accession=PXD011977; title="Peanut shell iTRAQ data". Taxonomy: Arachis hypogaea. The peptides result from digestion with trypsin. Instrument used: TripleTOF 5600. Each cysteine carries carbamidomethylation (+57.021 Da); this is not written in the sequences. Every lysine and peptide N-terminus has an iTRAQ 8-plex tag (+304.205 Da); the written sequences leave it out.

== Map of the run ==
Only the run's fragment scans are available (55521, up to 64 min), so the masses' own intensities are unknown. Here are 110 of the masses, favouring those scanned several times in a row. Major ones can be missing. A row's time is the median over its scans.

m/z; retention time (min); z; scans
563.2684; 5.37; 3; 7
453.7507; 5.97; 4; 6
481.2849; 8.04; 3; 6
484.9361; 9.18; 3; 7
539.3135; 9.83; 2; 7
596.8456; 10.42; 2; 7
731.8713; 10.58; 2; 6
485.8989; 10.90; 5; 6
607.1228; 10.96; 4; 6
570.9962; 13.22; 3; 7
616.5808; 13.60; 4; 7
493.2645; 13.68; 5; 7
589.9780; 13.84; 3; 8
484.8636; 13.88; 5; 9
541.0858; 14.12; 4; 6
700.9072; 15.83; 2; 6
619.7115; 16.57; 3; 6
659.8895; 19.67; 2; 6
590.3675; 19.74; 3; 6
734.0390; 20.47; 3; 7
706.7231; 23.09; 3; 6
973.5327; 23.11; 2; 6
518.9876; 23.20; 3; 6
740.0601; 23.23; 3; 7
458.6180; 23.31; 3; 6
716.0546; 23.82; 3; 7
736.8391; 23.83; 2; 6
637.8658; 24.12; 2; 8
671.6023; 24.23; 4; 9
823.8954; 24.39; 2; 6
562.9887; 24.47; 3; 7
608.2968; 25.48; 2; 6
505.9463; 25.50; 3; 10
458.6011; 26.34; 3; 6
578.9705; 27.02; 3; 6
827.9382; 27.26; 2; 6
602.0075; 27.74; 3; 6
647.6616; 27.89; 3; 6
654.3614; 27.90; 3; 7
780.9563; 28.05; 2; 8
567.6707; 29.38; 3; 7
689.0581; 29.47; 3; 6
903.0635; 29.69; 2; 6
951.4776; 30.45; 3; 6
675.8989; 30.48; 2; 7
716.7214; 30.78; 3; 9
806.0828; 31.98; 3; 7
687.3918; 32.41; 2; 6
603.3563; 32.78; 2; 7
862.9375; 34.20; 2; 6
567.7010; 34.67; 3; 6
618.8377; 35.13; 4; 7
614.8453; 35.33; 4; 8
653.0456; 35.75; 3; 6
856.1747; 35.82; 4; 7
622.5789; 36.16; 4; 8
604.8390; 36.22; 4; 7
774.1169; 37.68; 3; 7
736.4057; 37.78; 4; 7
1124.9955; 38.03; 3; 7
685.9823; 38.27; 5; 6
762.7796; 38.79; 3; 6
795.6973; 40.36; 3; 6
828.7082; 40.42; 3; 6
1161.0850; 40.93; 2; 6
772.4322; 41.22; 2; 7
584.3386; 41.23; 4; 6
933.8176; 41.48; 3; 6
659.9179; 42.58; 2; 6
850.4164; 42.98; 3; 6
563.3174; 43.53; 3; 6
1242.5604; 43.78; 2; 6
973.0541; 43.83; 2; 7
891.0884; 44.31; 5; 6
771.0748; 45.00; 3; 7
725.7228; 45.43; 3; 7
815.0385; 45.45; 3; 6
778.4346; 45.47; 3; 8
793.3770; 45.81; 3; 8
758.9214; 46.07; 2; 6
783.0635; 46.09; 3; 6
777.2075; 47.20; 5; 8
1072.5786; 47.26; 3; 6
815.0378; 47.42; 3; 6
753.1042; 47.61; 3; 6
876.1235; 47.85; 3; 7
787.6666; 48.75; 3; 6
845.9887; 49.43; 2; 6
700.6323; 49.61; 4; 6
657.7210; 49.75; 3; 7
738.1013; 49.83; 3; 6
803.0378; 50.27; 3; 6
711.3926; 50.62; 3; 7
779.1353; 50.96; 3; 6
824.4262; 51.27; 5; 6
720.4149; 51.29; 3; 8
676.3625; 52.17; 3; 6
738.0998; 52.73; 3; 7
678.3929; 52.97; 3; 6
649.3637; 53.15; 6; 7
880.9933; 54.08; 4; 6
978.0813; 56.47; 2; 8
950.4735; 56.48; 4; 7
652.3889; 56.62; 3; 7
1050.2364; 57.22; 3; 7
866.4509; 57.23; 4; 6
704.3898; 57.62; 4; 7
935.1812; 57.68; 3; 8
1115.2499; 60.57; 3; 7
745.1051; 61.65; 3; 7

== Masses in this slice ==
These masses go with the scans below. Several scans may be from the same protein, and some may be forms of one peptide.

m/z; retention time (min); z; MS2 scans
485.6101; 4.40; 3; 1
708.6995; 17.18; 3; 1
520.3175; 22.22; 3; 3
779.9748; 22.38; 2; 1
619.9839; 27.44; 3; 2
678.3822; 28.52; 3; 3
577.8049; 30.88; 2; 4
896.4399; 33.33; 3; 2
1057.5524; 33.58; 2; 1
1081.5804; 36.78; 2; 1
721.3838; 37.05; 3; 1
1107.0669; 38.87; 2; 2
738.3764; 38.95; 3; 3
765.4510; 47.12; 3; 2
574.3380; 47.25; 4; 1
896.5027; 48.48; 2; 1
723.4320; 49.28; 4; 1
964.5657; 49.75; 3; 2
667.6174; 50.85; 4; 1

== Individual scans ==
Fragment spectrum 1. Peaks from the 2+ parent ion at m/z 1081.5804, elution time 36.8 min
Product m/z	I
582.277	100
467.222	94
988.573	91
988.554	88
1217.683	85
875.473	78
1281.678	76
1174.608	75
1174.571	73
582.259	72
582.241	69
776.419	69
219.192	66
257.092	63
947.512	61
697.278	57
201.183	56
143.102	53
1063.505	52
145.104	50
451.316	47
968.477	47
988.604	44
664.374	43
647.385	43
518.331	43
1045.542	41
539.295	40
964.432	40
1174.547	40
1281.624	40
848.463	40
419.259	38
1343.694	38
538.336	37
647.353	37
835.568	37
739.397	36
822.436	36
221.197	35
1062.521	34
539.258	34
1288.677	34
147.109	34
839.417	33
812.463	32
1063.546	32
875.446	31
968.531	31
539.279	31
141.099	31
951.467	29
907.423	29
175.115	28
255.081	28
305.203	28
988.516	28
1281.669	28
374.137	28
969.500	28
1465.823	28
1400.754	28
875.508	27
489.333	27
Candidate: GGVEEVLPLGPLN(deam)DYER (0.98)
From: Malate dehydrogenase (Ahy_B05g079758, A0A444ZAV9)
Ions assigned: [(467.222, "y3"), (582.259, "y4"), (697.278, "y5"), (907.423, "y7"), (964.432, "y8"), (539.258, "y9 2+"), (1174.571, "y10"), (419.259, "b2"), (518.331, "b3"), (776.419, "b5"), (875.473, "b6"), (988.554, "b7")]

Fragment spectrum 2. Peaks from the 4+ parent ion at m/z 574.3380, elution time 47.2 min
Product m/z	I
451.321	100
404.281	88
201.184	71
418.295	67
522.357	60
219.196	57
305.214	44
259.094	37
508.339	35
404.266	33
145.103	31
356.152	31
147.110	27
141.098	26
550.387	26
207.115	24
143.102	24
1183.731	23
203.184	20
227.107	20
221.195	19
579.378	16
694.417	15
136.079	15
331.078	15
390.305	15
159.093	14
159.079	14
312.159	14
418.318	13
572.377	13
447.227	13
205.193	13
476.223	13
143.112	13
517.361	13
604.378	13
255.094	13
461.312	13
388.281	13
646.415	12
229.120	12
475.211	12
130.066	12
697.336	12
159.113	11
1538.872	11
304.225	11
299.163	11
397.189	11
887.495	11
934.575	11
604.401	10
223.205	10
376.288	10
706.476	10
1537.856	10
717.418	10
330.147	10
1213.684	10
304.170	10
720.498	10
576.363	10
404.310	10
Candidate: VPANNSVNLFVEALAK (0.99)
From: Glutathione synthetase (Ahy_B06g081108, A0A444YK58)
Ions assigned: [(451.321, "y1"), (522.357, "y2"), (706.476, "y4"), (934.575, "y6"), (404.281, "b1"), (572.377, "b3"), (887.495, "b6"), (1213.684, "b9"), (376.288, "a1"), (447.227, "FVEA internal"), (305.214, "cleaved tag")]

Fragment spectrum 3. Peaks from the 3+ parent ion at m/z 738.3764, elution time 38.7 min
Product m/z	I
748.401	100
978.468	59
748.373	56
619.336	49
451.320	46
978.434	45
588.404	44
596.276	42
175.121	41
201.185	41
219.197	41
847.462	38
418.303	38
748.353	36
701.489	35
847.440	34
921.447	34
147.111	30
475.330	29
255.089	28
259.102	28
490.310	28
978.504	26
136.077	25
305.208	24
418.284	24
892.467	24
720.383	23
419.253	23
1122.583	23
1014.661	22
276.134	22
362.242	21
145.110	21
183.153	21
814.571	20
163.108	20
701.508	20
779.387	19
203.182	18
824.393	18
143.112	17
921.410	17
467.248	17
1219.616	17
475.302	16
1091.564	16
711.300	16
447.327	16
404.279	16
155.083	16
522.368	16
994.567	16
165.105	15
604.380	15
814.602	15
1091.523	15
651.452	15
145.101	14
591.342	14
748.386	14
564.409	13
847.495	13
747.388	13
Candidate: GGAEEVFQLGPLN(deam)EYER (0.99)
From: a variant or close relative of Malate dehydrogenase (Ahy_B05g079758, A0A444ZAV9)
Ions assigned: [(175.121, "y1"), (596.276, "y4"), (711.300, "y5"), (824.393, "y6"), (921.447, "y7"), (978.468, "y8"), (1091.523, "y9"), (1219.616, "y10"), (362.242, "b1"), (419.253, "b2"), (619.336, "b4"), (748.373, "b5"), (847.440, "b6"), (1122.583, "b8"), (591.342, "a4"), (136.077, "immonium Y")]

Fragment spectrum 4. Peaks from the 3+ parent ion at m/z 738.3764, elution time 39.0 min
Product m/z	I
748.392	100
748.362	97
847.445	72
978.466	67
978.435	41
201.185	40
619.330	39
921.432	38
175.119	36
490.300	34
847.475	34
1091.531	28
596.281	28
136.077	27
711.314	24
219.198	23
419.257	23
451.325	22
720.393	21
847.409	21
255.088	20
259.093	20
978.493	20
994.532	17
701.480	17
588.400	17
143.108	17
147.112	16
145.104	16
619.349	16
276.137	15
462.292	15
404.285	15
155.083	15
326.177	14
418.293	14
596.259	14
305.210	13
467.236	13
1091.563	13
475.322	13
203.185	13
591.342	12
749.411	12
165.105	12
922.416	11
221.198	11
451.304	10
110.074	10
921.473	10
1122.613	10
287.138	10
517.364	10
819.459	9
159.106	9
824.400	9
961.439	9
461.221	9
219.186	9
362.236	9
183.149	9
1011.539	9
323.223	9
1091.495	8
The same precursor as scan 3 and at about the same time. Recurring here: that scan's b1, b2, b4, b6, y1, y7, y8 and y9.
Candidate: GGAEEVFQLGPLN(deam)EYER (0.95)
From: a variant or close relative of Malate dehydrogenase (Ahy_B05g079758, A0A444ZAV9)
Ions assigned: [(175.119, "y1"), (596.259, "y4"), (921.432, "y7"), (461.221, "y7 2+"), (978.466, "y8"), (1091.531, "y9"), (362.236, "b1"), (419.257, "b2"), (490.300, "b3"), (619.330, "b4"), (748.392, "b5"), (847.445, "b6"), (994.532, "b7"), (287.138, "y2-NH3"), (961.439, "y8-NH3"), (462.292, "a3"), (591.342, "a4"), (819.459, "a6"), (136.077, "immonium Y")]

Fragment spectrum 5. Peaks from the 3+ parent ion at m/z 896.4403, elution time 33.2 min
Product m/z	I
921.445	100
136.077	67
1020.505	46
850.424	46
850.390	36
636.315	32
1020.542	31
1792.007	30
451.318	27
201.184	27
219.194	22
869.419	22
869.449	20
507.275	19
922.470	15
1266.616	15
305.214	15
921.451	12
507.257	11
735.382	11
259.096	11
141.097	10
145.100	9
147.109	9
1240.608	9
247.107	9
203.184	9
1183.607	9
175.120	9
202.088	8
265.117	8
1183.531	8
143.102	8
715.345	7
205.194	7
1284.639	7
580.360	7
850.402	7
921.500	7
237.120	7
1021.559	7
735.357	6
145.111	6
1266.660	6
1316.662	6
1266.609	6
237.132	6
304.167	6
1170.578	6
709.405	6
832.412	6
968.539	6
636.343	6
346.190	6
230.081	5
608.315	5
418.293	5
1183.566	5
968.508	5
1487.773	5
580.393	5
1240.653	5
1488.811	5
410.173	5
Candidate: SDEVDAVYTYASNVCEEK (0.99)
From: a variant or close relative of MD-2-related lipid-recognition domain-containing protein (Ahy_B07g088299, A0A444YE32)
Ions assigned: [(451.318, "y1"), (580.360, "y2"), (709.405, "y3"), (869.449, "y4"), (968.508, "y5"), (1240.608, "y8"), (507.275, "b2"), (636.315, "b3"), (735.382, "b4"), (850.402, "b5"), (921.445, "b6"), (1020.505, "b7"), (1183.566, "b8"), (1284.639, "b9"), (832.412, "b5-H2O"), (1266.616, "b9-H2O"), (608.315, "a3"), (247.107, "YT-H2O internal"), (265.117, "YT internal"), (136.077, "immonium Y"), (305.214, "cleaved tag")]

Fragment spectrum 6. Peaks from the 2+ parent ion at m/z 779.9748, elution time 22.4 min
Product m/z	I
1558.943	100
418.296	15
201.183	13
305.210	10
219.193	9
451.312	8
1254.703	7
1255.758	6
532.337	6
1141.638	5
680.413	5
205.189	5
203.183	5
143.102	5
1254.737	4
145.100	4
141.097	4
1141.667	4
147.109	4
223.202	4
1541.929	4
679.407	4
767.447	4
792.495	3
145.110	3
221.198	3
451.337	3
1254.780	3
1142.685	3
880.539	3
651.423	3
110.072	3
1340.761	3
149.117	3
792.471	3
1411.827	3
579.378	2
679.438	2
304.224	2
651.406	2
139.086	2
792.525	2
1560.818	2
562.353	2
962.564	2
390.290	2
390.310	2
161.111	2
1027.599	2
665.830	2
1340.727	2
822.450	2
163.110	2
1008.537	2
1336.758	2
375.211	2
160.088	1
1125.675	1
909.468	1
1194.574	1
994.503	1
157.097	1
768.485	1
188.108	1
Candidate: INFLSTQK (0.99)
From: NADH dehydrogenase [ubiquinone] iron-sulfur protein 4, mitochondrial (Ahy_B05g079698, A0A444WU69)
Ions assigned: [(451.312, "y1"), (579.378, "y2"), (680.413, "y3"), (767.447, "y4"), (880.539, "y5"), (1027.599, "y6"), (1141.638, "y7"), (418.296, "b1"), (532.337, "b2"), (679.407, "b3"), (792.495, "b4"), (562.353, "y2-NH3"), (962.564, "b6-H2O"), (651.406, "a3"), (1558.943, "prec"), (305.210, "cleaved tag")]

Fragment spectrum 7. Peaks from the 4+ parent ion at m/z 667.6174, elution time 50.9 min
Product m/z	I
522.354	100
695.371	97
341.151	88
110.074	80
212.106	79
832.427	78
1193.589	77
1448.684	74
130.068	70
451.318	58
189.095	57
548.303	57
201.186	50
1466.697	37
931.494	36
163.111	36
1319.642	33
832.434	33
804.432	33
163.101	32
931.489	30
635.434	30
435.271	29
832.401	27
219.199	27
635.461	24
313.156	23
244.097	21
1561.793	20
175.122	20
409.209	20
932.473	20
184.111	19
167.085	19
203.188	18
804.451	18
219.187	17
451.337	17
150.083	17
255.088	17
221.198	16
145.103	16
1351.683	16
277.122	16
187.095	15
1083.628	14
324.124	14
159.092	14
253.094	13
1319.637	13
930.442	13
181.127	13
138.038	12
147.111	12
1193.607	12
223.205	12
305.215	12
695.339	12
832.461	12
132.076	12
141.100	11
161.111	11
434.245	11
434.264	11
Candidate: ENFHVFDWSIPNELLAK (0.99)
From: NADP-dependent oxidoreductase domain-containing protein (Ahy_B04g072631, A0A444ZNL5)
Ions assigned: [(451.318, "y1"), (522.354, "y2"), (635.434, "y3"), (434.264, "b1"), (548.303, "b2"), (695.371, "b3"), (832.427, "b4"), (931.494, "b5"), (1193.589, "b7"), (1466.697, "b9"), (1448.684, "b9-H2O"), (1561.793, "b10-H2O"), (804.432, "a4"), (110.074, "immonium H"), (159.092, "immonium W"), (305.215, "cleaved tag")]

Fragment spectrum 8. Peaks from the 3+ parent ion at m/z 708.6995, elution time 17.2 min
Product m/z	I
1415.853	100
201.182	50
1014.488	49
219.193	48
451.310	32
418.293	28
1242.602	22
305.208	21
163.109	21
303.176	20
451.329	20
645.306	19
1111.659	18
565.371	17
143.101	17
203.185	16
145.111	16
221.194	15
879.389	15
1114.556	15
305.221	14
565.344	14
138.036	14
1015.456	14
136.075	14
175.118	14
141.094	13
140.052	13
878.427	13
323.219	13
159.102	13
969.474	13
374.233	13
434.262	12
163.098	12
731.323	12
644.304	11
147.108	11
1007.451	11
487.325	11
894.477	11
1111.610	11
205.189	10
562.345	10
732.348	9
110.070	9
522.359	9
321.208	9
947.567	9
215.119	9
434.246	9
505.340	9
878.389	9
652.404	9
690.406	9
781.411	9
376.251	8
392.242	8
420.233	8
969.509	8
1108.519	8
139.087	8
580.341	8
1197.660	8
Candidate: LSFSDDM(ox)ESNLNK (0.90)
From: Pyruvate kinase (Ahy_A09g043544, A0A445BII9)
Ions assigned: [(451.310, "y1"), (565.371, "y2"), (418.293, "b1"), (652.404, "b3"), (969.474, "b6"), (487.325, "b2-H2O"), (305.208, "cleaved tag")]

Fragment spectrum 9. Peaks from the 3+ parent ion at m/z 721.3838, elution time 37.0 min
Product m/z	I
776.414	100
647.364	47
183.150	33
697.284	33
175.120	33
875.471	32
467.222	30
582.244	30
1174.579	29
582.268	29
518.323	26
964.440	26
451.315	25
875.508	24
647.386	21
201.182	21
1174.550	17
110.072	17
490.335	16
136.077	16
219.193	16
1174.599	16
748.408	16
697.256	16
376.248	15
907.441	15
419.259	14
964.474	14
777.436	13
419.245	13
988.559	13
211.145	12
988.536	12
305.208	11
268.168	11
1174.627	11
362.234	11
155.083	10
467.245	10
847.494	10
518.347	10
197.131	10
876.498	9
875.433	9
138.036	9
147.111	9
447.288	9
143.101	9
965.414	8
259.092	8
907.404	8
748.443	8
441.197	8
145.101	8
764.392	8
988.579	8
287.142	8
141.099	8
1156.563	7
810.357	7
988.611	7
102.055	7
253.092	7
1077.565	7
The same neutral mass as scan 1, in a different charge state and at about the same time. The peaks in common include scan 1's b5, b6, b7, y3, y5, y7, y8 and y10.
Candidate: GGVEEVLPLGPLN(deam)DYER (0.99)
From: Malate dehydrogenase (Ahy_B05g079758, A0A444ZAV9)
Ions assigned: [(175.120, "y1"), (467.222, "y3"), (582.244, "y4"), (697.284, "y5"), (810.357, "y6"), (907.404, "y7"), (964.440, "y8"), (1174.579, "y10"), (362.234, "b1"), (419.259, "b2"), (518.323, "b3"), (647.364, "b4"), (776.414, "b5"), (875.471, "b6"), (988.559, "b7"), (1156.563, "y10-H2O"), (490.335, "a3"), (155.083, "GP internal"), (183.150, "LP-CO internal"), (211.145, "LP internal"), (259.092, "EE internal"), (268.168, "PLG internal"), (441.197, "PLN(deam)D internal"), (102.055, "immonium E"), (136.077, "immonium Y")]

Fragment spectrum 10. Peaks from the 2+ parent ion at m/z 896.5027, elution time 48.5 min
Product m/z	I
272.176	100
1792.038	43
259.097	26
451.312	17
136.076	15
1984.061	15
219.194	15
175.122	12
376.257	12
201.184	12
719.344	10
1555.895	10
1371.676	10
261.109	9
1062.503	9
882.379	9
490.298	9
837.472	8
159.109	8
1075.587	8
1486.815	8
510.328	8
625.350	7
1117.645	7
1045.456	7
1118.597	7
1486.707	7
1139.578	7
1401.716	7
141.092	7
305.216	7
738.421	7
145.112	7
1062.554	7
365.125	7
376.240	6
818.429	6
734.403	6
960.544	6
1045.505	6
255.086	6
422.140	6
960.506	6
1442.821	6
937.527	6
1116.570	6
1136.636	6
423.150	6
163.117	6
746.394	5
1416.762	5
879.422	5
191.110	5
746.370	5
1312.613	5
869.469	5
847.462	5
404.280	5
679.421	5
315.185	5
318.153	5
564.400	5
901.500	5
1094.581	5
Candidate: ANTFVAEVLGVDPR (0.99)
From: Malate dehydrogenase (Ahy_B05g079758, A0A444ZAV9)
Ions assigned: [(175.122, "y1"), (272.176, "y2"), (1416.762, "y13"), (376.257, "b1"), (490.298, "b2"), (738.421, "b4"), (837.472, "b5"), (1136.636, "b8"), (937.527, "y9-H2O"), (305.216, "cleaved tag")]

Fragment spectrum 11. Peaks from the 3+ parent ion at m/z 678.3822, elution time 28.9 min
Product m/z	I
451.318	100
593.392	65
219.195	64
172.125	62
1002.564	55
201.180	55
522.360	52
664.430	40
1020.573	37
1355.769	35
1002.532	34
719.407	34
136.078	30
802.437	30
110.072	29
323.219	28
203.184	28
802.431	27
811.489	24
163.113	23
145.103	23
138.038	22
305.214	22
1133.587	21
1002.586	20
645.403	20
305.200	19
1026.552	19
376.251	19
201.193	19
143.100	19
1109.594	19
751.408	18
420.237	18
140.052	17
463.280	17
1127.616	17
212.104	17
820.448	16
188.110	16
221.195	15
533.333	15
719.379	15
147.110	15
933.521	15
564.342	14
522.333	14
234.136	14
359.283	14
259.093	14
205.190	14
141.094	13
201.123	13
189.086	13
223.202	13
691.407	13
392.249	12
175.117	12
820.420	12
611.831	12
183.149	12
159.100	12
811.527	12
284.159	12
Candidate: AGAGSATLSMAFAAAK (0.99)
From: Malate dehydrogenase (Ahy_B05g079758, A0A444ZAV9)
Ions assigned: [(451.318, "y1"), (522.360, "y2"), (593.392, "y3"), (664.430, "y4"), (811.489, "y5"), (376.251, "b1"), (719.407, "b6"), (820.448, "b7"), (933.521, "b8"), (1020.573, "b9"), (802.437, "b7-H2O"), (1002.564, "b9-H2O"), (1133.587, "b10-H2O"), (691.407, "a6"), (305.214, "cleaved tag")]

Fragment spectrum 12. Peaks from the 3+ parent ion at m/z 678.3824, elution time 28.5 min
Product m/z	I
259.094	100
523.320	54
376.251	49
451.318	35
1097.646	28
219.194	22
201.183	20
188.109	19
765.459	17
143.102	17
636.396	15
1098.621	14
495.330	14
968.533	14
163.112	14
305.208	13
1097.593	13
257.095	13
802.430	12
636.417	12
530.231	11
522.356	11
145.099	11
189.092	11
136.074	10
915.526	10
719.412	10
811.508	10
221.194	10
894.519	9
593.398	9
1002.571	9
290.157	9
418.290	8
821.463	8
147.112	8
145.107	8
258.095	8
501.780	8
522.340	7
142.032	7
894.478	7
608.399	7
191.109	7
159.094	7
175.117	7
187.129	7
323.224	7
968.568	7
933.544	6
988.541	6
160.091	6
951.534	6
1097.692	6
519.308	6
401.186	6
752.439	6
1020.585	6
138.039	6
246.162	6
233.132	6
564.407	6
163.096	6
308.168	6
Same precursor as scan 11 and at about the same time. Shared peaks include that scan's b1, b6, b9, y1, y2, y3 and y5.
Candidate: AGAGSATLSMAFAAAK (0.90)
From: Malate dehydrogenase (Ahy_B05g079758, A0A444ZAV9)
Ions assigned: [(451.318, "y1"), (522.356, "y2"), (593.398, "y3"), (811.508, "y5"), (376.251, "b1"), (719.412, "b6"), (933.544, "b8"), (1020.585, "b9"), (802.430, "b7-H2O"), (915.526, "b8-H2O"), (1002.571, "b9-H2O")]

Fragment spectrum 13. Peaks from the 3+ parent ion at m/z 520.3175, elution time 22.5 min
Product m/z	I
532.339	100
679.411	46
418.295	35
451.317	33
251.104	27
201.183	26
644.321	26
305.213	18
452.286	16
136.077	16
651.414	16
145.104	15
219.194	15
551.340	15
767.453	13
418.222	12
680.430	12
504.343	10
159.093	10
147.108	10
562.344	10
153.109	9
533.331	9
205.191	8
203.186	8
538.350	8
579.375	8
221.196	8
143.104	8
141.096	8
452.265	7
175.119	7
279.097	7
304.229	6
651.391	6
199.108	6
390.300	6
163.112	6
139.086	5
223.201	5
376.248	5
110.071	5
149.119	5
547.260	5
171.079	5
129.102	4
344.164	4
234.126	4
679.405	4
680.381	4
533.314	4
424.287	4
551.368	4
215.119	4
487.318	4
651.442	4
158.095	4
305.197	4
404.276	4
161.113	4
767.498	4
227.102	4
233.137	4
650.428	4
The same neutral mass as scan 6, in a different charge state and at about the same time. The peaks in common include that scan's b1, b2, b3, y1, y2 and y4.
Candidate: INFLSTQK (0.99)
From: NADH dehydrogenase [ubiquinone] iron-sulfur protein 4, mitochondrial (Ahy_B05g079698, A0A444WU69)
Ions assigned: [(451.317, "y1"), (579.375, "y2"), (767.453, "y4"), (418.295, "b1"), (532.339, "b2"), (679.405, "b3"), (562.344, "y2-NH3"), (390.300, "a1"), (504.343, "a2"), (651.414, "a3"), (305.213, "cleaved tag")]

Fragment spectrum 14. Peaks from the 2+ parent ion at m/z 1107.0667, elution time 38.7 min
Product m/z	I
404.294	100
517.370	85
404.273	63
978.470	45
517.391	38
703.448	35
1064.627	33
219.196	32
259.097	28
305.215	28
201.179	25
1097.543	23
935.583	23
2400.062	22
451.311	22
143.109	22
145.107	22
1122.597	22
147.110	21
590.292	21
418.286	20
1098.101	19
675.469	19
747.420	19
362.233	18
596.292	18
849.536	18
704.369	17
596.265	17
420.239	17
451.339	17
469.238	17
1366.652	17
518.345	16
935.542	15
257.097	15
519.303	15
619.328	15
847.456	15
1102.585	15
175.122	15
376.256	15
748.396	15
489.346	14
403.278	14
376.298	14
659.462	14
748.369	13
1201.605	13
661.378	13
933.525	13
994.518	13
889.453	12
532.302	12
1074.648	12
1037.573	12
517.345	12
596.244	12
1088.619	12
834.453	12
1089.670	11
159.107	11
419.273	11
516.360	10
Candidate: GGAEEVFQLGPLN(deam)EYER (0.35); GGAEEVFQLGPLNEYER at M+1 (0.25)
A deamidated peptide is hard to tell from a heavier isotope of the unmodified one.
From: a variant or close relative of Malate dehydrogenase (Ahy_B05g079758, A0A444ZAV9), if the peptide is right
Ions assigned (best match): [(175.122, "y1"), (596.265, "y4"), (978.470, "y8"), (1366.652, "y11"), (362.233, "b1"), (619.328, "b4"), (748.369, "b5"), (847.456, "b6"), (994.518, "b7"), (1201.605, "y10-H2O")]

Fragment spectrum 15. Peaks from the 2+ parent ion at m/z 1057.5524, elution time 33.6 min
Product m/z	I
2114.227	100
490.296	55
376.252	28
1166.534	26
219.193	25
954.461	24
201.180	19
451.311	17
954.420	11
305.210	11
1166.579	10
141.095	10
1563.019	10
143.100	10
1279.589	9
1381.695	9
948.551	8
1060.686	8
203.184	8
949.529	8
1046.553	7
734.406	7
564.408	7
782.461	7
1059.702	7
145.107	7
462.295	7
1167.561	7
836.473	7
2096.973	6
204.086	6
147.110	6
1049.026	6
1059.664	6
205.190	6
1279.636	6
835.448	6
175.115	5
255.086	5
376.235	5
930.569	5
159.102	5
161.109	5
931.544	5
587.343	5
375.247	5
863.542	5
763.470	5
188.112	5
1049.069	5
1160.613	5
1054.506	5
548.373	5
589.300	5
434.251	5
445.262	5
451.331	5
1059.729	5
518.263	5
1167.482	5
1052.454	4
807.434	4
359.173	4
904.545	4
Candidate: ANPFTLPDAYMASQQR (0.90)
From: TBCC domain-containing protein 1 (Ahy_A06g026663, A0A445CL94)
Ions assigned: [(175.115, "y1"), (518.263, "y4"), (589.300, "y5"), (954.461, "y8"), (1166.534, "y10"), (1279.589, "y11"), (376.252, "b1"), (490.296, "b2"), (587.343, "b3"), (734.406, "b4"), (835.448, "b5"), (948.551, "b6"), (1160.613, "b8"), (1052.454, "y9-NH3"), (462.295, "a2"), (1049.026, "prec-NH3 2+"), (305.210, "cleaved tag")]

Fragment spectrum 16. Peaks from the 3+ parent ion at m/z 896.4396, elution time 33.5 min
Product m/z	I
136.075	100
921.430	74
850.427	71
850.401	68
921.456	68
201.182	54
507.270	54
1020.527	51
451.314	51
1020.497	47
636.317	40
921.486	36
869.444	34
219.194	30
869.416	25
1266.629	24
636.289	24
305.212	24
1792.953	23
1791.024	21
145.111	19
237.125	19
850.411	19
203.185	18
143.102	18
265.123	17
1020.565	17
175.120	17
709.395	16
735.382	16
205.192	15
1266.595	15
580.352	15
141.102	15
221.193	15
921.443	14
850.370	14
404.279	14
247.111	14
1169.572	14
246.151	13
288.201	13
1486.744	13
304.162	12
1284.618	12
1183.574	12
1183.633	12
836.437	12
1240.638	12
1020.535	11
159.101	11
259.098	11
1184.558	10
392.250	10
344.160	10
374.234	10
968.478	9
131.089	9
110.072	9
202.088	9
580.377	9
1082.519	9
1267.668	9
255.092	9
The same precursor as scan 5 and at about the same time. Shared peaks include that scan's b6, b7, b8, b9, y1, y2, y3 and y4.
Candidate: SDEVDAVYTYASNVCEEK (0.99)
From: a variant or close relative of MD-2-related lipid-recognition domain-containing protein (Ahy_B07g088299, A0A444YE32)
Ions assigned: [(451.314, "y1"), (580.352, "y2"), (709.395, "y3"), (869.444, "y4"), (1169.572, "y7"), (1240.638, "y8"), (392.250, "b1"), (507.270, "b2"), (636.317, "b3"), (735.382, "b4"), (850.411, "b5"), (921.443, "b6"), (1020.527, "b7"), (1183.574, "b8"), (1284.618, "b9"), (1486.744, "y10-H2O"), (1082.519, "y16-NH3 2+"), (1266.629, "b9-H2O"), (136.075, "immonium Y"), (305.212, "cleaved tag")]

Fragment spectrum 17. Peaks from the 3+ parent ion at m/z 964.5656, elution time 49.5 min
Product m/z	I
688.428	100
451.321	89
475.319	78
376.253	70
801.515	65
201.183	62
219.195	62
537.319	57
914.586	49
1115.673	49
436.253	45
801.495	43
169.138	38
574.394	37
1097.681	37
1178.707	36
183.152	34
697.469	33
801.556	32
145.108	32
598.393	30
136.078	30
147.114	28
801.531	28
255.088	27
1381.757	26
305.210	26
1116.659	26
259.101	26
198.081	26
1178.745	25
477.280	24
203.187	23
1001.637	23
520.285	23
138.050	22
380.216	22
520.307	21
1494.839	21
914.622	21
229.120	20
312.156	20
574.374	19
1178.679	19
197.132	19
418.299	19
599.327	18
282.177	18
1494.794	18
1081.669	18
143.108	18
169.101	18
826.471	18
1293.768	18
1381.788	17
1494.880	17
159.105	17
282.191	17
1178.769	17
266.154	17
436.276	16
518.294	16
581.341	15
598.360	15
Candidate: AVVNIISNPVN(deam)STVPIAAEVFK (0.45); AVVNIISNPVNSTVPIAAEVFK at M+1 (0.40)
A deamidated peptide is hard to tell from a heavier isotope of the unmodified one.
From: Malate dehydrogenase (Ahy_B05g079758, A0A444ZAV9)
Ions assigned (best match): [(451.321, "y1"), (598.393, "y2"), (1081.669, "y7"), (1178.707, "y8"), (376.253, "b1"), (475.319, "b2"), (574.394, "b3"), (688.428, "b4"), (801.515, "b5"), (914.586, "b6"), (1001.637, "b7"), (1115.673, "b8"), (581.341, "y8-NH3 2+"), (1097.681, "b8-H2O"), (1293.768, "b10-H2O"), (312.156, "PVN(deam) internal")]

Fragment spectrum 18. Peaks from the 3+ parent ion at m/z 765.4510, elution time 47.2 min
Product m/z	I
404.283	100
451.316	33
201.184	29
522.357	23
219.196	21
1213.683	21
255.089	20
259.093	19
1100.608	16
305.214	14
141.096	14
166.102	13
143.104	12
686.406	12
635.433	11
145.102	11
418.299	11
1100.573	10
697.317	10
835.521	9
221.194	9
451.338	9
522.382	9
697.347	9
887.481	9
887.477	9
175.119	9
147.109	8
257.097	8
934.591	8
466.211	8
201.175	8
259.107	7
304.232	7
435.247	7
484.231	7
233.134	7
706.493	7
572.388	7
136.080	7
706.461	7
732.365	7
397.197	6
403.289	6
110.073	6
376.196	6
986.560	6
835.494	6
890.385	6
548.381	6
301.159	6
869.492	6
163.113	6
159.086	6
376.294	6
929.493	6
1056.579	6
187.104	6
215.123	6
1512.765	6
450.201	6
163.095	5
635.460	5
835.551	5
The same neutral mass as scan 2, in a different charge state and at about the same time. The peaks in common include that scan's b1, b6, b9, y1, y2 and y6.
Candidate: VPANNSVNLFVEALAK (0.99)
From: Glutathione synthetase (Ahy_B06g081108, A0A444YK58)
Ions assigned: [(451.316, "y1"), (522.357, "y2"), (635.433, "y3"), (835.521, "y5"), (934.591, "y6"), (404.283, "b1"), (686.406, "b4"), (887.481, "b6"), (986.560, "b7"), (1100.608, "b8"), (1213.683, "b9"), (869.492, "b6-H2O"), (305.214, "cleaved tag")]

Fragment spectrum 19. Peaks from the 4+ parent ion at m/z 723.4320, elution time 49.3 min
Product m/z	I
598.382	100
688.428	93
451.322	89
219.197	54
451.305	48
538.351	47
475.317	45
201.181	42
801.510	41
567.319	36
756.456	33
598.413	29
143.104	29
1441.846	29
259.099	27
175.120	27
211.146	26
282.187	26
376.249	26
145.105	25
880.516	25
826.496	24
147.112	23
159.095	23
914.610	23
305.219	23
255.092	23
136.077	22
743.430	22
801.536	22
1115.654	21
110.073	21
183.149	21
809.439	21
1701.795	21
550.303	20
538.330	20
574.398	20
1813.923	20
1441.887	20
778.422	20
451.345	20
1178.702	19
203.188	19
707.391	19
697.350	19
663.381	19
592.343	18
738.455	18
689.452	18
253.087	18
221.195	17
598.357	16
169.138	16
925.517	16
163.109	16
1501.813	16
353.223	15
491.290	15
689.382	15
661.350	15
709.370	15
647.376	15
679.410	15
Candidate: AVVNIISNPVNSTVPIAAEVFK (0.90)
From: Malate dehydrogenase (Ahy_B05g079758, A0A444ZAV9)
Ions assigned: [(451.322, "y1"), (598.382, "y2"), (826.496, "y4"), (1178.702, "y8"), (376.249, "b1"), (475.317, "b2"), (688.428, "b4"), (801.510, "b5"), (914.610, "b6"), (1115.654, "b8"), (880.516, "y5-NH3")]

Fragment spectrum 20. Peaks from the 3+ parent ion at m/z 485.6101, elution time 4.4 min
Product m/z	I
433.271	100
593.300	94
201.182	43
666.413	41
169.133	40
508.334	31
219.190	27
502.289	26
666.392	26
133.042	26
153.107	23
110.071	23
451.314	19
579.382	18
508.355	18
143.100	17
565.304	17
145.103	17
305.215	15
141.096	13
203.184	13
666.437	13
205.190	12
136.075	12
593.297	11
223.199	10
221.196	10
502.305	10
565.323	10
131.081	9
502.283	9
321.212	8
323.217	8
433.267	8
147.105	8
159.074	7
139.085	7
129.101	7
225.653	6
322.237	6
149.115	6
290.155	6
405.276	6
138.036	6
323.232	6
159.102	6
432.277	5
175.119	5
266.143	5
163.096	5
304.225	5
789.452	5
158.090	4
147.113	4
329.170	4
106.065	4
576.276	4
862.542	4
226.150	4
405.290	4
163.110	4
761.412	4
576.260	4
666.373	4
Candidate: QCPVSAGK (0.90)
From: MD-2-related lipid-recognition domain-containing protein (Ahy_B07g088299, A0A444YE32)
Ions assigned: [(451.314, "y1"), (508.334, "y2"), (579.382, "y3"), (666.413, "y4"), (862.542, "y6"), (433.271, "b1"), (593.300, "b2"), (576.276, "b2-NH3"), (405.276, "a1"), (565.304, "a2"), (133.042, "immonium C(cam)"), (305.215, "cleaved tag")]

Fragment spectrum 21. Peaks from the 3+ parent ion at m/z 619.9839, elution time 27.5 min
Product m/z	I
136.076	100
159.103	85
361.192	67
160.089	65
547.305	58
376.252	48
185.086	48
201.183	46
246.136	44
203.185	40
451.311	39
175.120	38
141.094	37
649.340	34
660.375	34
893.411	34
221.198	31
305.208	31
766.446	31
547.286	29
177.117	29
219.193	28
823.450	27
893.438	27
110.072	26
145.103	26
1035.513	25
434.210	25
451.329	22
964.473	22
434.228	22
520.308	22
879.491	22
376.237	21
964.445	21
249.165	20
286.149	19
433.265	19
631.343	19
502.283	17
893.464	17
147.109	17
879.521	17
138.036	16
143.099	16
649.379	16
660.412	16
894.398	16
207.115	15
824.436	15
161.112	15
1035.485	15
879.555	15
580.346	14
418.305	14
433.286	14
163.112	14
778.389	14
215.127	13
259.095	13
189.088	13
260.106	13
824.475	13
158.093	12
Candidate: AGSEEDAAYILMQR (0.99)
From: Glutathione synthetase (Ahy_B06g081108, A0A444YK58)
Ions assigned: [(175.120, "y1"), (434.210, "y3"), (547.305, "y4"), (660.375, "y5"), (823.450, "y6"), (376.252, "b1"), (433.265, "b2"), (520.308, "b3"), (649.340, "b4"), (778.389, "b5"), (893.411, "b6"), (964.445, "b7"), (1035.485, "b8"), (158.093, "y1-NH3"), (286.149, "y2-NH3"), (502.283, "b3-H2O"), (631.343, "b4-H2O"), (136.076, "immonium Y"), (305.208, "cleaved tag")]

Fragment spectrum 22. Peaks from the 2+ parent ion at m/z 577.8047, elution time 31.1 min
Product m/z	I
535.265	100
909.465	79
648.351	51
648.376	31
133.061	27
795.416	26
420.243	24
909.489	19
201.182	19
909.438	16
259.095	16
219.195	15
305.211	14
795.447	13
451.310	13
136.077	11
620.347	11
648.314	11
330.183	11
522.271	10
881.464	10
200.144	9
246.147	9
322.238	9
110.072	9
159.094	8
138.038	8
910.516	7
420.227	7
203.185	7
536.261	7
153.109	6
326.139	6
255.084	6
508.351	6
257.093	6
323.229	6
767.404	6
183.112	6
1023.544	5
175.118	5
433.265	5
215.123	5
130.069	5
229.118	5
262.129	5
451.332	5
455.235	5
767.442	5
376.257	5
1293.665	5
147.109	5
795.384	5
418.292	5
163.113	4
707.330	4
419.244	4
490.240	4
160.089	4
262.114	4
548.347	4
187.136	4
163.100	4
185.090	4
Candidate: DDLFNIN (0.98)
From: Malate dehydrogenase (Ahy_B05g079758, A0A444ZAV9)
Ions assigned: [(133.061, "y1"), (246.147, "y2"), (620.347, "y5"), (420.243, "b1"), (535.265, "b2"), (648.351, "b3"), (795.416, "b4"), (909.465, "b5"), (229.118, "y2-NH3")]

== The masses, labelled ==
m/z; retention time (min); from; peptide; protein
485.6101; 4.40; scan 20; QCPVSAGK; MD-2-related lipid-recognition domain-containing protein (A0A444YE32)
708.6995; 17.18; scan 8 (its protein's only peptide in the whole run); LSFSDDM(ox)ESNLNK; Pyruvate kinase (A0A445BII9) (rests on one peptide)
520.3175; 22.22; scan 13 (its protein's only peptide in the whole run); INFLSTQK; NADH dehydrogenase [ubiquinone] iron-sulfur protein 4, mitochondrial (A0A444WU69) (rests on one peptide)
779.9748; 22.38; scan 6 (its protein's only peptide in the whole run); INFLSTQK; NADH dehydrogenase [ubiquinone] iron-sulfur protein 4, mitochondrial (A0A444WU69) (rests on one peptide)
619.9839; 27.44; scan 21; AGSEEDAAYILMQR; Glutathione synthetase (A0A444YK58)
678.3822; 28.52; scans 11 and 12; AGAGSATLSMAFAAAK; Malate dehydrogenase (A0A444ZAV9)
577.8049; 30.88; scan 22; DDLFNIN; Malate dehydrogenase (A0A444ZAV9)
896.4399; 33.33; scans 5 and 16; SDEVDAVYTYASNVCEEK; a variant or close relative of MD-2-related lipid-recognition domain-containing protein (A0A444YE32)
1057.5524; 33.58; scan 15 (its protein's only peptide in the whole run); ANPFTLPDAYMASQQR; TBCC domain-containing protein 1 (A0A445CL94) (rests on one peptide)
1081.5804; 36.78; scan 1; GGVEEVLPLGPLN(deam)DYER; Malate dehydrogenase (A0A444ZAV9)
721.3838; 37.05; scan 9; GGVEEVLPLGPLN(deam)DYER; Malate dehydrogenase (A0A444ZAV9)
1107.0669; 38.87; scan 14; GGAEEVFQLGPLN(deam)EYER (only a guess); a variant or close relative of Malate dehydrogenase (A0A444ZAV9), if the peptide is right
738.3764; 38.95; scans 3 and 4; GGAEEVFQLGPLN(deam)EYER; a variant or close relative of Malate dehydrogenase (A0A444ZAV9)
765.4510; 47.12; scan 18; VPANNSVNLFVEALAK; Glutathione synthetase (A0A444YK58)
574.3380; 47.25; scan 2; VPANNSVNLFVEALAK; Glutathione synthetase (A0A444YK58)
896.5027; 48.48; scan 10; ANTFVAEVLGVDPR; Malate dehydrogenase (A0A444ZAV9)
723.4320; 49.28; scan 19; AVVNIISNPVNSTVPIAAEVFK; Malate dehydrogenase (A0A444ZAV9)
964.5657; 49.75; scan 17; AVVNIISNPVN(deam)STVPIAAEVFK (uncertain); Malate dehydrogenase (A0A444ZAV9)
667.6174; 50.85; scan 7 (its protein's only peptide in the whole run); ENFHVFDWSIPNELLAK; NADP-dependent oxidoreductase domain-containing protein (A0A444ZNL5) (rests on one peptide)

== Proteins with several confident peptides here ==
- Scans 1, 3, 4, 9, 10, 11, 12, 17, 19 and 22: 6 peptides of Malate dehydrogenase (Ahy_B05g079758, A0A444ZAV9) or of its close relatives. Scan 14 may belong here too.
- Scans 2, 18 and 21: 2 peptides of Glutathione synthetase (Ahy_B06g081108, A0A444YK58). These scans cover residues 248-263 and 484-497 of its 570 residues.
- Scans 5, 16 and 20: 2 peptides of MD-2-related lipid-recognition domain-containing protein (Ahy_B07g088299, A0A444YE32) or of its close relatives.